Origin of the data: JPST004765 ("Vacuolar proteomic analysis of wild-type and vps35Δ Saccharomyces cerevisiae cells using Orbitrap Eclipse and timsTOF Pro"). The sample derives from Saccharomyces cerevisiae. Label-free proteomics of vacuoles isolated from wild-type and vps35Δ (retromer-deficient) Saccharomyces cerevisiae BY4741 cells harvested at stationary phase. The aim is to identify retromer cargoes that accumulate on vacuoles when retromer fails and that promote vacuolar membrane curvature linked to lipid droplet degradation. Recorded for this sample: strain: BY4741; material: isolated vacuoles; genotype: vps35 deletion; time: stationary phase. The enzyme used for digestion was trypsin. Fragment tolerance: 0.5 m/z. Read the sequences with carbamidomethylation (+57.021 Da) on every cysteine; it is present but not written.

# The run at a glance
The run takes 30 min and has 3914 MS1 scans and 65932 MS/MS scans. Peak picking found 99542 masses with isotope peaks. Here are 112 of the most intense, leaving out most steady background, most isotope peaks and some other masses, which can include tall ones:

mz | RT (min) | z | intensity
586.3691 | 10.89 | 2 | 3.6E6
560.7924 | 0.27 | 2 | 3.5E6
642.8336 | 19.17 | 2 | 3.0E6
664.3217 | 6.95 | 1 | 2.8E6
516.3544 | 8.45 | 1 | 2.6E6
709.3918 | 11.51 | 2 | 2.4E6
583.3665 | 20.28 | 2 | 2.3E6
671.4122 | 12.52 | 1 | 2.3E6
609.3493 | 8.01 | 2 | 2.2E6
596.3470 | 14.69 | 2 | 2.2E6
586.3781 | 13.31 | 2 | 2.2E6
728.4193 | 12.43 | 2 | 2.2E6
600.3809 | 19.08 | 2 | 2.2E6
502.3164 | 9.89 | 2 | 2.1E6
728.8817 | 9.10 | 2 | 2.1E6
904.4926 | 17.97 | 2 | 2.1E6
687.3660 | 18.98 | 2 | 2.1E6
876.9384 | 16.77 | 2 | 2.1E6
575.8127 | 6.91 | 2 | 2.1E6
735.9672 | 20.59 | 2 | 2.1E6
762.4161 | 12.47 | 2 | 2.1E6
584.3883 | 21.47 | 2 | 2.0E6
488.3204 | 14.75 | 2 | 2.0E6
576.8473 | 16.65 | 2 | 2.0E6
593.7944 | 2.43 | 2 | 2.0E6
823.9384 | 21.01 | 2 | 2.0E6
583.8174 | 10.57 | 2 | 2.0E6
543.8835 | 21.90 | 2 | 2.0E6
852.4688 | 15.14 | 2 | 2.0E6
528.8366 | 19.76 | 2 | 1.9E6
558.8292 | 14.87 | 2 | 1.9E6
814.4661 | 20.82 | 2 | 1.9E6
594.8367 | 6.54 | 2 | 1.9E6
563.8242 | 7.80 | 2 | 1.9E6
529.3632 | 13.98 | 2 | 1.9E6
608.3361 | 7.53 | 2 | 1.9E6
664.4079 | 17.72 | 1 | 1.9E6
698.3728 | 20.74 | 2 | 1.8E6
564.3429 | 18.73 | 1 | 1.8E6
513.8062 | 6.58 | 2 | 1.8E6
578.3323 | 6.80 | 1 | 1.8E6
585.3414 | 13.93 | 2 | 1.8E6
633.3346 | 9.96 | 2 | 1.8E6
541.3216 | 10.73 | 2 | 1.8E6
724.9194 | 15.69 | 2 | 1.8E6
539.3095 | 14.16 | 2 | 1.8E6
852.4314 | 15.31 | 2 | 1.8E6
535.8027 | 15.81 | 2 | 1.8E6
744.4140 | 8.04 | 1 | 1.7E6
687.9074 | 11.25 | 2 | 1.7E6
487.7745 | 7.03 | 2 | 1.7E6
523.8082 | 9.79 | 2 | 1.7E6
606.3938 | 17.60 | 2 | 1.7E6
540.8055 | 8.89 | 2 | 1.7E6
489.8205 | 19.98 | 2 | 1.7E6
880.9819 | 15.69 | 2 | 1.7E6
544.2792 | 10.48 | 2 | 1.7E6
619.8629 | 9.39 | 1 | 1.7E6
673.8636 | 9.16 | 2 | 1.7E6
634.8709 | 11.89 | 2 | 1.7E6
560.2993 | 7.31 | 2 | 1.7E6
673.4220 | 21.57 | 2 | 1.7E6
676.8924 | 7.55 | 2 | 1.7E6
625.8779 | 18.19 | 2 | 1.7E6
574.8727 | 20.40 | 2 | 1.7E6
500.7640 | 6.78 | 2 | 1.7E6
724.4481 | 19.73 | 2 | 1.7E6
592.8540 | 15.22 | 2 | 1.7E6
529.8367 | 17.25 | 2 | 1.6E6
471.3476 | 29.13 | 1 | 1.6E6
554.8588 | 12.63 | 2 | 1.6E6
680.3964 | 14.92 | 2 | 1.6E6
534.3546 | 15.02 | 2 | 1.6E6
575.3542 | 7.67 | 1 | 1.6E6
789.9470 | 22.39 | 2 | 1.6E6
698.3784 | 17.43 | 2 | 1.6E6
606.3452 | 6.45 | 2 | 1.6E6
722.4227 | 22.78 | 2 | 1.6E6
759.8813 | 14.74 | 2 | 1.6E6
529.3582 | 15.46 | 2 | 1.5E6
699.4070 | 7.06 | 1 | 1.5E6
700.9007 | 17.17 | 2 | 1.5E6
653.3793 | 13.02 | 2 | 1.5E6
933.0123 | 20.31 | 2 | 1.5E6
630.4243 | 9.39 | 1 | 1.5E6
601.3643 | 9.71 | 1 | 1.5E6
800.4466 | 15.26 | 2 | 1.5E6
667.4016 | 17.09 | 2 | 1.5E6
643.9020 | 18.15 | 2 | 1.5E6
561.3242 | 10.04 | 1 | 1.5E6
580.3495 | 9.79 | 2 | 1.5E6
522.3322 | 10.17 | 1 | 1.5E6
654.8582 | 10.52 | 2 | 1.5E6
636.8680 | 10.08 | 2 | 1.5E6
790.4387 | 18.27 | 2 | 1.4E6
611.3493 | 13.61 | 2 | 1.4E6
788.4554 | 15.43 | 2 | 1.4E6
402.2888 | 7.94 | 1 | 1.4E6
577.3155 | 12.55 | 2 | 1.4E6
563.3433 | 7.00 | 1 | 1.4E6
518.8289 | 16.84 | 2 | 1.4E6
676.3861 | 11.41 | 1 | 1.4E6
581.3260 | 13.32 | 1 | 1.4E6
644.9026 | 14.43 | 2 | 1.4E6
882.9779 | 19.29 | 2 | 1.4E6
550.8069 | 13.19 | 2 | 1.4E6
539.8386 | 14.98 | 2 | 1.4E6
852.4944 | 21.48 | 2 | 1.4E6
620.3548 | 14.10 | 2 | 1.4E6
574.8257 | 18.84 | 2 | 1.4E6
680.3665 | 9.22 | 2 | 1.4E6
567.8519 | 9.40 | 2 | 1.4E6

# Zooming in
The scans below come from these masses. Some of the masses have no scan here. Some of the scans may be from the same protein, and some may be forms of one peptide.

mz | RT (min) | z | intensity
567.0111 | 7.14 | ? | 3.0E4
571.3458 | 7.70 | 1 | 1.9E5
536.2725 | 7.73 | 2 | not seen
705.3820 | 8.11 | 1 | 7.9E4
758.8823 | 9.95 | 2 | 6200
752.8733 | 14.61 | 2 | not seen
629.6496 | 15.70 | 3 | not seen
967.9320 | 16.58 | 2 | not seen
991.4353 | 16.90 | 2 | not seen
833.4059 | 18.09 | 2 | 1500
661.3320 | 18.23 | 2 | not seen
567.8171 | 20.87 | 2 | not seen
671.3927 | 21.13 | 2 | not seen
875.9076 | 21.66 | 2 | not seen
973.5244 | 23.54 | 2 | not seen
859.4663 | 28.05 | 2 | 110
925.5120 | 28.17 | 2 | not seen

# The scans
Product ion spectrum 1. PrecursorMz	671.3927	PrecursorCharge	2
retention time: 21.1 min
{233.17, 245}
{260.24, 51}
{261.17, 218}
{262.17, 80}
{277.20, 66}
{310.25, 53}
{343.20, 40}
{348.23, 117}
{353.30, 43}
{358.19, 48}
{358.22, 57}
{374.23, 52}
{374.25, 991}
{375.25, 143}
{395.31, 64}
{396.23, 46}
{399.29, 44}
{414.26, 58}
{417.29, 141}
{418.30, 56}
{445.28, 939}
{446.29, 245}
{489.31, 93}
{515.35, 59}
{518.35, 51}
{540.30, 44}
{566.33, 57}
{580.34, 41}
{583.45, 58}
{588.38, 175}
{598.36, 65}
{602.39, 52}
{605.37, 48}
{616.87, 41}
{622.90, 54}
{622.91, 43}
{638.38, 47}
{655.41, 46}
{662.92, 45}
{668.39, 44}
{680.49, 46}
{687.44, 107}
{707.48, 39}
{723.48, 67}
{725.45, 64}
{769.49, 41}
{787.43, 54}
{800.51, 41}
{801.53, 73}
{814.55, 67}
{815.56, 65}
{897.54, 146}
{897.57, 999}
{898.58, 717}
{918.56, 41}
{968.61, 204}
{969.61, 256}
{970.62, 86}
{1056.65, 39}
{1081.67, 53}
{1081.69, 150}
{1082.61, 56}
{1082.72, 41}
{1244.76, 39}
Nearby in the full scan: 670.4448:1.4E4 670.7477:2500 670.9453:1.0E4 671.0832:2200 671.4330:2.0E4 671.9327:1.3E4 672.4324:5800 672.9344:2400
Sequence: PYLAPLVVNDLK (prob. 99%)
Annotated peaks:
| m/z | ion |
|---|---|
| 260.24 | y2 |
| 375.25 | y3 |
| 489.31 | y4 |
| 588.38 | y5 |
| 687.44 | y6 |
| 800.51 | y7 |
| 897.57 | y8 |
| 968.61 | y9 |
| 1081.69 | y10 |
| 1244.76 | y11 |
| 622.90 | y11++ |
| 261.17 | b2 |
| 374.25 | b3 |
| 445.28 | b4 |
| 655.41 | b6 |
| 1082.61 | b10 |
| 358.22 | y3-NH3 |
| 233.17 | a2 |
| 417.29 | a4 |
| 446.29 | b4 M+1 |
| 898.58 | y8 M+1 |

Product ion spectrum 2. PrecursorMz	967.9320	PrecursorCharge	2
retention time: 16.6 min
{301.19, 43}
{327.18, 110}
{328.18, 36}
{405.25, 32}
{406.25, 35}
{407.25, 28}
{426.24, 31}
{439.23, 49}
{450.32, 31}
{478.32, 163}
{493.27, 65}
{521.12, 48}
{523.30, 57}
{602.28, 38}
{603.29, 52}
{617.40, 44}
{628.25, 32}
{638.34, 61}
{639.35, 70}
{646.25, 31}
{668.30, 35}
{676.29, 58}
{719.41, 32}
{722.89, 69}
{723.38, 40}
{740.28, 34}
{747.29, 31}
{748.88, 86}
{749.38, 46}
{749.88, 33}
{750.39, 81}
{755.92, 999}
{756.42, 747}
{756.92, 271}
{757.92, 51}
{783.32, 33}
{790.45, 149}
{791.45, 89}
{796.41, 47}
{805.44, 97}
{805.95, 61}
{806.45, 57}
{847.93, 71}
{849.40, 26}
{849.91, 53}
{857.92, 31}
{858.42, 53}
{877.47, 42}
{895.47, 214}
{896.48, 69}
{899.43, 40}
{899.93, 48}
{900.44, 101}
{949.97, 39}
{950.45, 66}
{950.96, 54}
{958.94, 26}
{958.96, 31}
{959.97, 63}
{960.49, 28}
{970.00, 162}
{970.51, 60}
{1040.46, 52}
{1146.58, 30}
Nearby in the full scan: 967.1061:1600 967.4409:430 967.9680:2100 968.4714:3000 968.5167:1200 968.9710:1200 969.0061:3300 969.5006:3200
Sequence: HLNICGTVGSIDNDMSTT (prob. 99%)
Annotated peaks:
| m/z | ion |
|---|---|
| 439.23 | y4 |
| 668.30 | y6 |
| 783.32 | y7 |
| 1040.46 | y10 |
| 478.32 | b4 |
| 638.34 | b5 |
| 796.41 | b7 |
| 895.47 | b8 |
| 748.88 | b14++ |
| 877.47 | b8-H2O |
| 805.44 | b15-H2O++ |
| 450.32 | a4 |

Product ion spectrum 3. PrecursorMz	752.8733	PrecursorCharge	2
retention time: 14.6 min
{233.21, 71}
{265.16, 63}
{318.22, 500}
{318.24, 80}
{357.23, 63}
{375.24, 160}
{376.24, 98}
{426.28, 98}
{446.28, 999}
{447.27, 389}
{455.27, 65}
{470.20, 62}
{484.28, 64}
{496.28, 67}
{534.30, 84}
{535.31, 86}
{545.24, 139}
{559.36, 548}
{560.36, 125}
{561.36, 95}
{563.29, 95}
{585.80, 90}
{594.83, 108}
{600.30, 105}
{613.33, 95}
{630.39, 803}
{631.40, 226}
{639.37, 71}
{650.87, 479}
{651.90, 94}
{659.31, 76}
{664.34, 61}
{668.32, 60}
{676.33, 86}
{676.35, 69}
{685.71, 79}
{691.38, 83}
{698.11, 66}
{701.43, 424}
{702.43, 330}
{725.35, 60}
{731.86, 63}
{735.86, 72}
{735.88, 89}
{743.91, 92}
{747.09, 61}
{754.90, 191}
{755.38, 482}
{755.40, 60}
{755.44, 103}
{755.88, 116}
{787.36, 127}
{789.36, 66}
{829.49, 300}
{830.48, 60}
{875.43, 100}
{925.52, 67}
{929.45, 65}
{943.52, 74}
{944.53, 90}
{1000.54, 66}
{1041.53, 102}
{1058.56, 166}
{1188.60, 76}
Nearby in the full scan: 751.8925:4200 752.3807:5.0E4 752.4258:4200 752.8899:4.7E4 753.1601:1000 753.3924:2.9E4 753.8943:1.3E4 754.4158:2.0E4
Sequence: GFIEDNQAAIAEAR (prob. 99%)
Annotated peaks:
| m/z | ion |
|---|---|
| 375.24 | y3 |
| 446.28 | y4 |
| 559.36 | y5 |
| 630.39 | y6 |
| 701.43 | y7 |
| 829.49 | y8 |
| 943.52 | y9 |
| 1058.56 | y10 |
| 650.87 | y12++ |
| 318.22 | b3 |
| 676.33 | b6 |
| 875.43 | b8 |
| 357.23 | y3-H2O |
| 613.33 | y6-NH3 |
| 925.52 | y9-H2O |
| 545.24 | b5-NH3 |
| 659.31 | b6-NH3 |
| 787.36 | b7-NH3 |
| 929.45 | b9-NH3 |
| 534.30 | a5 |
| 1041.53 | b10-H2O or y10-NH3 |
| 743.91 | precursor-H2O++ |
| 560.36 | y5 M+1 |
| 631.40 | y6 M+1 |
| 830.48 | y8 M+1 |

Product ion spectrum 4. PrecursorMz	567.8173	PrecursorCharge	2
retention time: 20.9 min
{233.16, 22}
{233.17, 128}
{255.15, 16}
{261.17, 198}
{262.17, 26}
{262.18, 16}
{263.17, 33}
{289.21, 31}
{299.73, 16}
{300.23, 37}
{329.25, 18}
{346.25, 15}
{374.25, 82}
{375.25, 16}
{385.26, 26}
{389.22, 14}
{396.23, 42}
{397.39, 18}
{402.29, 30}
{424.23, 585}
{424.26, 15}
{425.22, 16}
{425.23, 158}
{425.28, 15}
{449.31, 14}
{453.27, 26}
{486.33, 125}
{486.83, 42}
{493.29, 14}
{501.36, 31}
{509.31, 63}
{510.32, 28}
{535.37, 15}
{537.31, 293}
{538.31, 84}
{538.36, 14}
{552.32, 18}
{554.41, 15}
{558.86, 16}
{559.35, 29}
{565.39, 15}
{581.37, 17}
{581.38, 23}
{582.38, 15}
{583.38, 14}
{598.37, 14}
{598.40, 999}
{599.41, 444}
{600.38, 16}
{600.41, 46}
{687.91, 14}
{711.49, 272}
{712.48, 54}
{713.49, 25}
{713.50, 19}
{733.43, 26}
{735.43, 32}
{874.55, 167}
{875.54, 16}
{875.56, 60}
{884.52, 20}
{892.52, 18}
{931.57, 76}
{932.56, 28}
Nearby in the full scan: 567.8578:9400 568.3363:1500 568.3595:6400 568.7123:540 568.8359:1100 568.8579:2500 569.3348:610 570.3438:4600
Sequence: no reliable match

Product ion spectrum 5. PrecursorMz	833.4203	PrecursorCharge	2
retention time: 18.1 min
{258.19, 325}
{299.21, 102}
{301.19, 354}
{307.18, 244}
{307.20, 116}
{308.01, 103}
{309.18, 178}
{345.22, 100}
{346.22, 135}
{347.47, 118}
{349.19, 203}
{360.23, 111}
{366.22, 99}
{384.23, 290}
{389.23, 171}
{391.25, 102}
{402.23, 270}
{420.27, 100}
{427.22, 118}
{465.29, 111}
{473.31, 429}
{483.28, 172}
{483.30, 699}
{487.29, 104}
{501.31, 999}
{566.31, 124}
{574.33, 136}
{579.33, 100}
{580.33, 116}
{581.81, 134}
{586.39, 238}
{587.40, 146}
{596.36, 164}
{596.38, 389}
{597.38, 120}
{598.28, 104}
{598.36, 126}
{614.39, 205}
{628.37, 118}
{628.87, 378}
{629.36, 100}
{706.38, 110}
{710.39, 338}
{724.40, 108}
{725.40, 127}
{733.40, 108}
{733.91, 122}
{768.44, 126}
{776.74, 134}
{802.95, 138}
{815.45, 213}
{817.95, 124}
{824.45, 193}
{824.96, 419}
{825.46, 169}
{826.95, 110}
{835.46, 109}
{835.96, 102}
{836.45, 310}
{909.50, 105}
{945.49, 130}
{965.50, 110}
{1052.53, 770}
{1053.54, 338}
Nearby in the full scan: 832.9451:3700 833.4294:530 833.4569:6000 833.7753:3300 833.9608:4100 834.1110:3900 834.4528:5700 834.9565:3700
Sequence: SLGSGVISEDTSLLCK (prob. 99%)
Annotated peaks:
| m/z | ion |
|---|---|
| 307.18 | y2 |
| 420.27 | y3 |
| 836.45 | y7 |
| 965.50 | y8 |
| 1052.53 | y9 |
| 733.40 | y14++ |
| 258.19 | b3 |
| 345.22 | b4 |
| 402.23 | b5 |
| 501.31 | b6 |
| 614.39 | b7 |
| 945.49 | b10 |
| 384.23 | b5-H2O |
| 596.38 | b7-H2O |
| 473.31 | a6 |
| 586.39 | a7 |
| 483.28 | b6-H2O or y8++ |
| 824.45 | precursor-H2O++ |
| 597.38 | b7-H2O M+1 |
| 1053.54 | y9 M+1 |

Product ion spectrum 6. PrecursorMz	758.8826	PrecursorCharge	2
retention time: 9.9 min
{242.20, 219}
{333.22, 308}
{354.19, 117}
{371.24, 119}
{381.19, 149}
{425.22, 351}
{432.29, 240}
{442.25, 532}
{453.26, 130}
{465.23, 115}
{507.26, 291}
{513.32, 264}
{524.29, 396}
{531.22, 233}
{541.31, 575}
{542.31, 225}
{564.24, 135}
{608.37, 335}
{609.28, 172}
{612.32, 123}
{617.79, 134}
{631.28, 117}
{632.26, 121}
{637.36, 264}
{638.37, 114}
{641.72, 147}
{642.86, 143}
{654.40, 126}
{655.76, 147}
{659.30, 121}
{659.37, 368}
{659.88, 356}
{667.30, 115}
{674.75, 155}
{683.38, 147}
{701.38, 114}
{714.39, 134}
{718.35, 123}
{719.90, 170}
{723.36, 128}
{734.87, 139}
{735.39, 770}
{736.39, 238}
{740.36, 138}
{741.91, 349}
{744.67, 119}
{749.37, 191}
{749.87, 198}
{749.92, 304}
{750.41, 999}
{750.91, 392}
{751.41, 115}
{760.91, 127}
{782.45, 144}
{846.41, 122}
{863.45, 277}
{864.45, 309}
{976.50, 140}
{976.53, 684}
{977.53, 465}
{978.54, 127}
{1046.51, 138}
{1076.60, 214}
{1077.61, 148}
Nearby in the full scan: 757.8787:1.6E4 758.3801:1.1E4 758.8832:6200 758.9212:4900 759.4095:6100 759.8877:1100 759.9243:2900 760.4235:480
Sequence: AQNQVLQSSEVEGK (prob. 99%)
Annotated peaks:
| m/z | ion |
|---|---|
| 333.22 | y3 |
| 432.29 | y4 |
| 735.39 | y7 |
| 863.45 | y8 |
| 976.53 | y9 |
| 659.37 | y12++ |
| 723.36 | y13++ |
| 442.25 | b4 |
| 541.31 | b5 |
| 654.40 | b6 |
| 782.45 | b7 |
| 631.28 | y6-NH3 |
| 718.35 | y7-NH3 |
| 846.41 | y8-NH3 |
| 425.22 | b4-NH3 |
| 524.29 | b5-NH3 |
| 637.36 | b6-NH3 |
| 513.32 | a5 |
| 749.92 | precursor-H2O++ |
| 542.31 | b5 M+1 |
| 638.37 | b6-NH3 M+1 |
| 736.39 | y7 M+1 |
| 977.53 | y9 M+1 |

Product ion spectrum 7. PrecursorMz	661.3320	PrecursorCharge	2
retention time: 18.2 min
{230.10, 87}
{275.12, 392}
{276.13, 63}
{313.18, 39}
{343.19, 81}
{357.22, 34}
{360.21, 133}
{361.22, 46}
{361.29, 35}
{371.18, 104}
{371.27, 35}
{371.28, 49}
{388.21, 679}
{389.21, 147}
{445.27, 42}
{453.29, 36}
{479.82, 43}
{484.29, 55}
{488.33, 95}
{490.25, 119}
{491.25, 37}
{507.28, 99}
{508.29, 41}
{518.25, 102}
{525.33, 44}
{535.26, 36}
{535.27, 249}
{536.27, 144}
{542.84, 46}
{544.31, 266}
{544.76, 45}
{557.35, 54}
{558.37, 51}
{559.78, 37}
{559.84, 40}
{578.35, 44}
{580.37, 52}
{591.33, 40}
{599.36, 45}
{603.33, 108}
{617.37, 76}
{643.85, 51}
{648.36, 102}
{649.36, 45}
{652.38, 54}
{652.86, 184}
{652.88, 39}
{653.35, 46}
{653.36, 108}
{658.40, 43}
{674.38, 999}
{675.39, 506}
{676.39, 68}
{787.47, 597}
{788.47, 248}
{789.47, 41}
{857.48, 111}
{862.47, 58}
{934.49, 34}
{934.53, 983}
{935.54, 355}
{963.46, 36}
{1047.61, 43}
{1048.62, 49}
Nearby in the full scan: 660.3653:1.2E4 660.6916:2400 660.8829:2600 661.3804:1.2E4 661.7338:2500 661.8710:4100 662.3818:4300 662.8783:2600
Sequence: CNIFIGEEALR (prob. 99%)
Annotated peaks:
| m/z | ion |
|---|---|
| 488.33 | y4 |
| 617.37 | y5 |
| 674.38 | y6 |
| 787.47 | y7 |
| 934.53 | y8 |
| 1047.61 | y9 |
| 275.12 | b2 |
| 388.21 | b3 |
| 535.27 | b4 |
| 648.36 | b5 |
| 963.46 | b8 |
| 599.36 | y5-H2O |
| 371.18 | b3-NH3 |
| 518.25 | b4-NH3 |
| 360.21 | a3 |
| 507.28 | a4 |
| 652.38 | precursor-H2O++ |
| 389.21 | b3 M+1 |
| 649.36 | b5 M+1 |
| 675.39 | y6 M+1 |
| 788.47 | y7 M+1 |
| 935.54 | y8 M+1 |

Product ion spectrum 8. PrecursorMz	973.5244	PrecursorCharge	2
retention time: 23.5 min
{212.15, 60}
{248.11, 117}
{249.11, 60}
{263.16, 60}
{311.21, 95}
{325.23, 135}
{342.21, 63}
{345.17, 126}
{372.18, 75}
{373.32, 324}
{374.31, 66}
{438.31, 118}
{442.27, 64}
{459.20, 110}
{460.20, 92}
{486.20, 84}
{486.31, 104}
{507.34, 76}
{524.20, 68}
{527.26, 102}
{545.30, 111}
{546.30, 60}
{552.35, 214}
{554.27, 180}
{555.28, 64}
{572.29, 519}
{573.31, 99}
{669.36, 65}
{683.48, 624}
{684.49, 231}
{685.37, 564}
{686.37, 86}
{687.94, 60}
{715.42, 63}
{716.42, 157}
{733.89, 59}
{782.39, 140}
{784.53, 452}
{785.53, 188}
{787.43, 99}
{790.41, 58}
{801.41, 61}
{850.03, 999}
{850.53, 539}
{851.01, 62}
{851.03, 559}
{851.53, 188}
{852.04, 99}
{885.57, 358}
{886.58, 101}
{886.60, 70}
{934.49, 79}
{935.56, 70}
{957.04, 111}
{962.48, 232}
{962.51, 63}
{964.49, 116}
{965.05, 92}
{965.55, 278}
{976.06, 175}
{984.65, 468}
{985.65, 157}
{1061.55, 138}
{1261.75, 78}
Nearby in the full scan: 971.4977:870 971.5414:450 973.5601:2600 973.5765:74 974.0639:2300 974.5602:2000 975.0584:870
Sequence: SCPNLLNYVTTPNVLIK (prob. 99%)
Annotated peaks:
| m/z | ion |
|---|---|
| 373.32 | y3 |
| 683.48 | y6 |
| 784.53 | y7 |
| 885.57 | y8 |
| 984.65 | y9 |
| 1261.75 | y11 |
| 687.94 | y12++ |
| 801.41 | y14++ |
| 850.03 | y15++ |
| 248.11 | b2 |
| 345.17 | b3 |
| 459.20 | b4 |
| 572.29 | b5 |
| 685.37 | b6 |
| 962.48 | b8 |
| 1061.55 | b9 |
| 442.27 | b4-NH3 |
| 554.27 | b5-H2O |
| 782.39 | b7-NH3 |
| 934.49 | a8 |
| 964.49 | precursor-H2O++ |
| 374.31 | y3 M+1 |
| 573.31 | b5 M+1 |
| 684.49 | y6 M+1 |
| 686.37 | b6 M+1 |
| 785.53 | y7 M+1 |
| 886.58 | y8 M+1 |
| 985.65 | y9 M+1 |

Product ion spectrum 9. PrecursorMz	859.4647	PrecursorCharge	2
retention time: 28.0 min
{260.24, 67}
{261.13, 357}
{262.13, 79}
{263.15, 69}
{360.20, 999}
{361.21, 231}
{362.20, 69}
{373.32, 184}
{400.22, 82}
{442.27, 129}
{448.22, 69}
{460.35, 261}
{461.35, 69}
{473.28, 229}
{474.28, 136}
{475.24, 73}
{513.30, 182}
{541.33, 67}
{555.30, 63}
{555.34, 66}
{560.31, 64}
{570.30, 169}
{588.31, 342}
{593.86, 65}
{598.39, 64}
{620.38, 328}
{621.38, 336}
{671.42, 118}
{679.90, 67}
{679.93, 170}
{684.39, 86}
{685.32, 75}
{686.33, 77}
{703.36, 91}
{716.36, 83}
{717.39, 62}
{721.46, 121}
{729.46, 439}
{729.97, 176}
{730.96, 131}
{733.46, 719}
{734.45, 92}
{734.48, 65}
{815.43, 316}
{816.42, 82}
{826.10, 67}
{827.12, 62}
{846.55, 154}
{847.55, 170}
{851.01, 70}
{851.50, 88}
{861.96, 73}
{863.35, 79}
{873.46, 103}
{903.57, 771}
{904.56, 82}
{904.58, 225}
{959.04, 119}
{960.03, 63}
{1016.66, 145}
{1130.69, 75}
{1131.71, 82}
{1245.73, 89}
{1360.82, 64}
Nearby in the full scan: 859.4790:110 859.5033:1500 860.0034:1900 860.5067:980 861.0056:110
Sequence: MEVLDNLGLLCSLIK (prob. 99%)
Annotated peaks:
| m/z | ion |
|---|---|
| 260.24 | y2 |
| 373.32 | y3 |
| 460.35 | y4 |
| 620.38 | y5 |
| 733.46 | y6 |
| 846.55 | y7 |
| 903.57 | y8 |
| 1016.66 | y9 |
| 1130.69 | y10 |
| 1245.73 | y11 |
| 679.93 | y12++ |
| 729.46 | y13++ |
| 261.13 | b2 |
| 360.20 | b3 |
| 473.28 | b4 |
| 588.31 | b5 |
| 815.43 | b7 |
| 442.27 | y4-H2O |
| 716.36 | y6-NH3 |
| 570.30 | b5-H2O |
| 684.39 | b6-H2O |
| 560.31 | a5 |
| 361.21 | b3 M+1 |
| 461.35 | y4 M+1 |
| 734.45 | y6 M+1 |
| 816.42 | b7 M+1 |
| 904.56 | y8 M+1 |

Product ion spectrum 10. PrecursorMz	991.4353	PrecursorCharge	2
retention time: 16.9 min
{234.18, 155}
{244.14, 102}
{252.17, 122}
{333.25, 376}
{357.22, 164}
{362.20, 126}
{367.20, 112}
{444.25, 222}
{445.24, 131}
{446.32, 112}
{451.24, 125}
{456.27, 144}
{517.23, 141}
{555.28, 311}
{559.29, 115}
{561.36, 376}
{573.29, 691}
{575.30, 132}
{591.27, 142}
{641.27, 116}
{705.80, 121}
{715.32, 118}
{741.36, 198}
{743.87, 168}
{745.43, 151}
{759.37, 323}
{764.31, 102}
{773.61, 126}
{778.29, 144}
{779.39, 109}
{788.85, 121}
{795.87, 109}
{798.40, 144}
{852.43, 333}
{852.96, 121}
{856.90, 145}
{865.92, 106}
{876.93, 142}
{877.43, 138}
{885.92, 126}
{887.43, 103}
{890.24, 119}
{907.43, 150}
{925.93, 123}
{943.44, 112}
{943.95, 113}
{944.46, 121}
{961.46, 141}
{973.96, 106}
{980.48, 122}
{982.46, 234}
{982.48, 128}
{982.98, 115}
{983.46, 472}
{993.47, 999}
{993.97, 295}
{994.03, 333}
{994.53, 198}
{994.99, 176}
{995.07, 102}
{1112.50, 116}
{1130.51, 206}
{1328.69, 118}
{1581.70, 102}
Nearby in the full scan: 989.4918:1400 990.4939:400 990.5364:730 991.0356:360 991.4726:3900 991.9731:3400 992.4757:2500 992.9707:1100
Sequence: PATSSEWQDQMCDIVSK (prob. 99%)
Annotated peaks:
| m/z | ion |
|---|---|
| 234.18 | y2 |
| 333.25 | y3 |
| 446.32 | y4 |
| 561.36 | y5 |
| 852.43 | y7 |
| 980.48 | y8 |
| 856.90 | y14++ |
| 907.43 | y15++ |
| 357.22 | b4 |
| 444.25 | b5 |
| 573.29 | b6 |
| 759.37 | b7 |
| 887.43 | b8 |
| 1130.51 | b10 |
| 252.17 | b3-H2O |
| 555.28 | b6-H2O |
| 741.36 | b7-H2O |
| 1112.50 | b10-H2O |
| 982.46 | precursor-H2O++ |

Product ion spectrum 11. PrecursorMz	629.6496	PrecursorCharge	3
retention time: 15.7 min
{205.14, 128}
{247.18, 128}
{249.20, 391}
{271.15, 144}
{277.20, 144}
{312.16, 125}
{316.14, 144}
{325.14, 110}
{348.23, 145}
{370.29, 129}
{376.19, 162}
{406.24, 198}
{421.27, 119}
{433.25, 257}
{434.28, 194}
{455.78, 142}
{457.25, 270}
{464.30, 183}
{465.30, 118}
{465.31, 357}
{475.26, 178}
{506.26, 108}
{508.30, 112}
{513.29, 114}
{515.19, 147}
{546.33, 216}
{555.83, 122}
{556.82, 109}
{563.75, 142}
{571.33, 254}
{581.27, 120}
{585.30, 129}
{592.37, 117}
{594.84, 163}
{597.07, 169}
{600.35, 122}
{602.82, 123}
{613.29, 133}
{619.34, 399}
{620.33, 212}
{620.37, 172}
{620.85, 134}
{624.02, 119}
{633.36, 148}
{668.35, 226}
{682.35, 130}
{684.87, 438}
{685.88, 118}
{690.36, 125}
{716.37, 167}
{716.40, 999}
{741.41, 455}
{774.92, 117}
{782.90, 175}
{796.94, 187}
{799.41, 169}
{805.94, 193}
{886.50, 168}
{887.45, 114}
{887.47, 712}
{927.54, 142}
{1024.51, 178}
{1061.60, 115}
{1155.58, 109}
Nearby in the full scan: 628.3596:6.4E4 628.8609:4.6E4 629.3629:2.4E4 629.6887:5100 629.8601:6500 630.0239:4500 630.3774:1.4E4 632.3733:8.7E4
Sequence: IYEINVNENNIHTWK (prob. 99%)
Annotated peaks:
| m/z | ion |
|---|---|
| 571.33 | y4 |
| 1155.58 | y9 |
| 684.87 | y11++ |
| 741.41 | y12++ |
| 805.94 | y13++ |
| 887.47 | y14++ |
| 277.20 | b2 |
| 406.24 | b3 |
| 633.36 | b5 |
| 249.20 | a2 |
| 624.02 | precursor-H2O+++ |

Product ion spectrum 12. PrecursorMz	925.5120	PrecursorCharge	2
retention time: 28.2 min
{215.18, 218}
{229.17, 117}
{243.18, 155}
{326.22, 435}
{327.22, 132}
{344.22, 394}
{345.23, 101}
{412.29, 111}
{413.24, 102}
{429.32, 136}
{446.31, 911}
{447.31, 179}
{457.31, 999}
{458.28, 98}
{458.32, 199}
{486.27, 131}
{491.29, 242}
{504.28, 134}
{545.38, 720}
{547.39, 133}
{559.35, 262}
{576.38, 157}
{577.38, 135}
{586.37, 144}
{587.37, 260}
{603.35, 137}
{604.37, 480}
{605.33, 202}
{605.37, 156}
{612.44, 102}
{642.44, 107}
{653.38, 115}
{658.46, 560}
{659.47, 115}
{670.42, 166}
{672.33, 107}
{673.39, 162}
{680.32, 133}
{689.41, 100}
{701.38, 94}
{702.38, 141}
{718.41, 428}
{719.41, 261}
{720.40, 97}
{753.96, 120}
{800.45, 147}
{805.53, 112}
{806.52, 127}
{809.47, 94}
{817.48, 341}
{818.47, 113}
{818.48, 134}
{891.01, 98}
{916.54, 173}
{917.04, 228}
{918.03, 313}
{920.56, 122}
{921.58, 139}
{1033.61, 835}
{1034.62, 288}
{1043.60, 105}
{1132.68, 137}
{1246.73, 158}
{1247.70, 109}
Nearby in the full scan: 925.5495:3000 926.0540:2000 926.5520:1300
Sequence: LTELFNVNNFIVSLAR (prob. 99%)
Annotated peaks:
| m/z | ion |
|---|---|
| 446.31 | y4 |
| 545.38 | y5 |
| 658.46 | y6 |
| 805.53 | y7 |
| 1033.61 | y9 |
| 1132.68 | y10 |
| 1246.73 | y11 |
| 753.96 | y13++ |
| 215.18 | b2 |
| 344.22 | b3 |
| 457.31 | b4 |
| 604.37 | b5 |
| 718.41 | b6 |
| 817.48 | b7 |
| 229.17 | y2-NH3 |
| 326.22 | b3-H2O |
| 586.37 | b5-H2O |
| 701.38 | b6-NH3 |
| 800.45 | b7-NH3 |
| 576.38 | a5 |
| 429.32 | a4 or y4-NH3 |
| 916.54 | precursor-H2O++ |
| 447.31 | y4 M+1 |
| 458.28 | b4 M+1 |
| 605.33 | b5 M+1 |
| 659.47 | y6 M+1 |
| 719.41 | b6 M+1 |
| 818.47 | b7 M+1 |
| 1034.62 | y9 M+1 |
| 1247.70 | y11 M+1 |

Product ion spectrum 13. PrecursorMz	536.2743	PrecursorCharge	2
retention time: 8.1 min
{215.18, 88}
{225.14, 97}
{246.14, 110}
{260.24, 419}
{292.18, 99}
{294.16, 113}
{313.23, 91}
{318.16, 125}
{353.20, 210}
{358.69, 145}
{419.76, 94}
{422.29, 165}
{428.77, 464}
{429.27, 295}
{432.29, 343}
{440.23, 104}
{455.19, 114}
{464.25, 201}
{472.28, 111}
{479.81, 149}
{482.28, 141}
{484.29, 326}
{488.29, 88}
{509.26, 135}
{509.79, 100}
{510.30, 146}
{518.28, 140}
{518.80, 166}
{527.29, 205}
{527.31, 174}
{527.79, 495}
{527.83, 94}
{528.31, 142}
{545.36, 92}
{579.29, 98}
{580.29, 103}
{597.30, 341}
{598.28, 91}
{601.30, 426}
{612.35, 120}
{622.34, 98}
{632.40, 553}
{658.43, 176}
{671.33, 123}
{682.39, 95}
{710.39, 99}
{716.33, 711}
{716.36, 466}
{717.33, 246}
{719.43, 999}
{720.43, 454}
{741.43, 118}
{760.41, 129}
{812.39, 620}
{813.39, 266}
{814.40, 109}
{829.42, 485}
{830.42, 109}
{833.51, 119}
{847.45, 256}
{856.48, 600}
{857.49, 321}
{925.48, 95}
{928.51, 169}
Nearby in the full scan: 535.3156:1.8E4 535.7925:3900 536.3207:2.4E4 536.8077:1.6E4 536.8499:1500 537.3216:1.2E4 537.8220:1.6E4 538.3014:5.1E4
Sequence: SQHSSIGDLK (prob. 99%)
Annotated peaks:
| m/z | ion |
|---|---|
| 260.24 | y2 |
| 432.29 | y4 |
| 545.36 | y5 |
| 632.40 | y6 |
| 719.43 | y7 |
| 856.48 | y8 |
| 428.77 | y8++ |
| 353.20 | b3 |
| 440.23 | b4 |
| 812.39 | b8 |
| 925.48 | b9 |
| 422.29 | b4-H2O |
| 509.26 | b5-H2O |
| 622.34 | b6-H2O |
| 720.43 | y7 M+1 |
| 813.39 | b8 M+1 |
| 857.49 | y8 M+1 |

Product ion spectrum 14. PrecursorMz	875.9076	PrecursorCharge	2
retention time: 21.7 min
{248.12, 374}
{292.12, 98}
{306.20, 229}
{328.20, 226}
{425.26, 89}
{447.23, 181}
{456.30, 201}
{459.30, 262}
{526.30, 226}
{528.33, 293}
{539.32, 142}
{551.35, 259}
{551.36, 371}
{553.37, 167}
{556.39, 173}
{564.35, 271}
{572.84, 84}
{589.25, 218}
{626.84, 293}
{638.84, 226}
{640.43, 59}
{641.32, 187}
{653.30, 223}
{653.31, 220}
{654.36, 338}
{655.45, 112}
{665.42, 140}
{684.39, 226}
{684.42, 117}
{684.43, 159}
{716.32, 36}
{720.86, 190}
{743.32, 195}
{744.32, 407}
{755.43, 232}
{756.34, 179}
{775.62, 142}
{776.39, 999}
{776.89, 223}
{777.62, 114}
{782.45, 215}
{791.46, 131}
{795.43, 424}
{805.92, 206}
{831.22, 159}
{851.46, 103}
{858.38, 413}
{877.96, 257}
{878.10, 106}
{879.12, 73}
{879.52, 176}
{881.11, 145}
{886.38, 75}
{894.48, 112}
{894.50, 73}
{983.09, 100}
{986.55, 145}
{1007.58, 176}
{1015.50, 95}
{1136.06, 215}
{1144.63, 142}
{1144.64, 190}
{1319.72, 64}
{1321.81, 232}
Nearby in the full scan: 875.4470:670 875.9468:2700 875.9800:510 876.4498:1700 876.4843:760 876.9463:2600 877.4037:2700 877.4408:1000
Sequence: SIDMCHLVEDGLSFK (prob. 99%)
Annotated peaks:
| m/z | ion |
|---|---|
| 551.36 | y5 |
| 795.43 | y7 |
| 894.48 | y8 |
| 1007.58 | y9 |
| 1144.64 | y10 |
| 572.84 | y10++ |
| 447.23 | b4 |
| 744.32 | b6 |
| 589.25 | b5-H2O |
| 716.32 | a6 |

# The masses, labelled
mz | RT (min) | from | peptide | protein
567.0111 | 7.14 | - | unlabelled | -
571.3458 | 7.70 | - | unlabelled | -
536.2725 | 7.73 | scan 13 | SQHSSIGDLK | NPR1
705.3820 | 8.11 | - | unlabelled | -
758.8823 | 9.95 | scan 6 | AQNQVLQSSEVEGK | ATG34
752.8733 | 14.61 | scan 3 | GFIEDNQAAIAEAR | a variant or close relative of PFK2
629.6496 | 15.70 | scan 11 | IYEINVNENNIHTWK | DCR2
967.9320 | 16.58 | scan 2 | HLNICGTVGSIDNDMSTT | PFK2
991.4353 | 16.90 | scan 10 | PATSSEWQDQMCDIVSK | PFK2
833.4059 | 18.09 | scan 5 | SLGSGVISEDTSLLCK | TGL3
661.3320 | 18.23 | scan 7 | CNIFIGEEALR | ATG34
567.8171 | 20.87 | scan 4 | unlabelled | -
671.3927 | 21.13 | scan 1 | PYLAPLVVNDLK | TGL3
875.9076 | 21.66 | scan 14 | SIDMCHLVEDGLSFK | NPR1
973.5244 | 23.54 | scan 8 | SCPNLLNYVTTPNVLIK | TGL3
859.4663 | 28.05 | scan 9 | MEVLDNLGLLCSLIK | TGL3
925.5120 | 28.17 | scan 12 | LTELFNVNNFIVSLAR | TGL3

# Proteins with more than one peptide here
- Scans 1, 5, 8, 9 and 12: 5 peptides of Triacylglycerol lipase 3 (TGL3, P40308). These scans cover residues 342-358, 364-379, 418-445 and 553-567 of its 642 residues.
- Scans 2, 3 and 10: 3 peptides of ATP-dependent 6-phosphofructokinase subunit beta (PFK2, P16862) or of its close relatives.
- Scans 6 and 7: 2 peptides of Autophagy-related protein 34 (ATG34, Q12292). These scans cover residues 84-94 and 148-161 of its 412 residues.
- Scans 13 and 14: 2 peptides of Nitrogen permease reactivator protein (NPR1, P22211). These scans cover residues 353-362 and 744-758 of its 790 residues.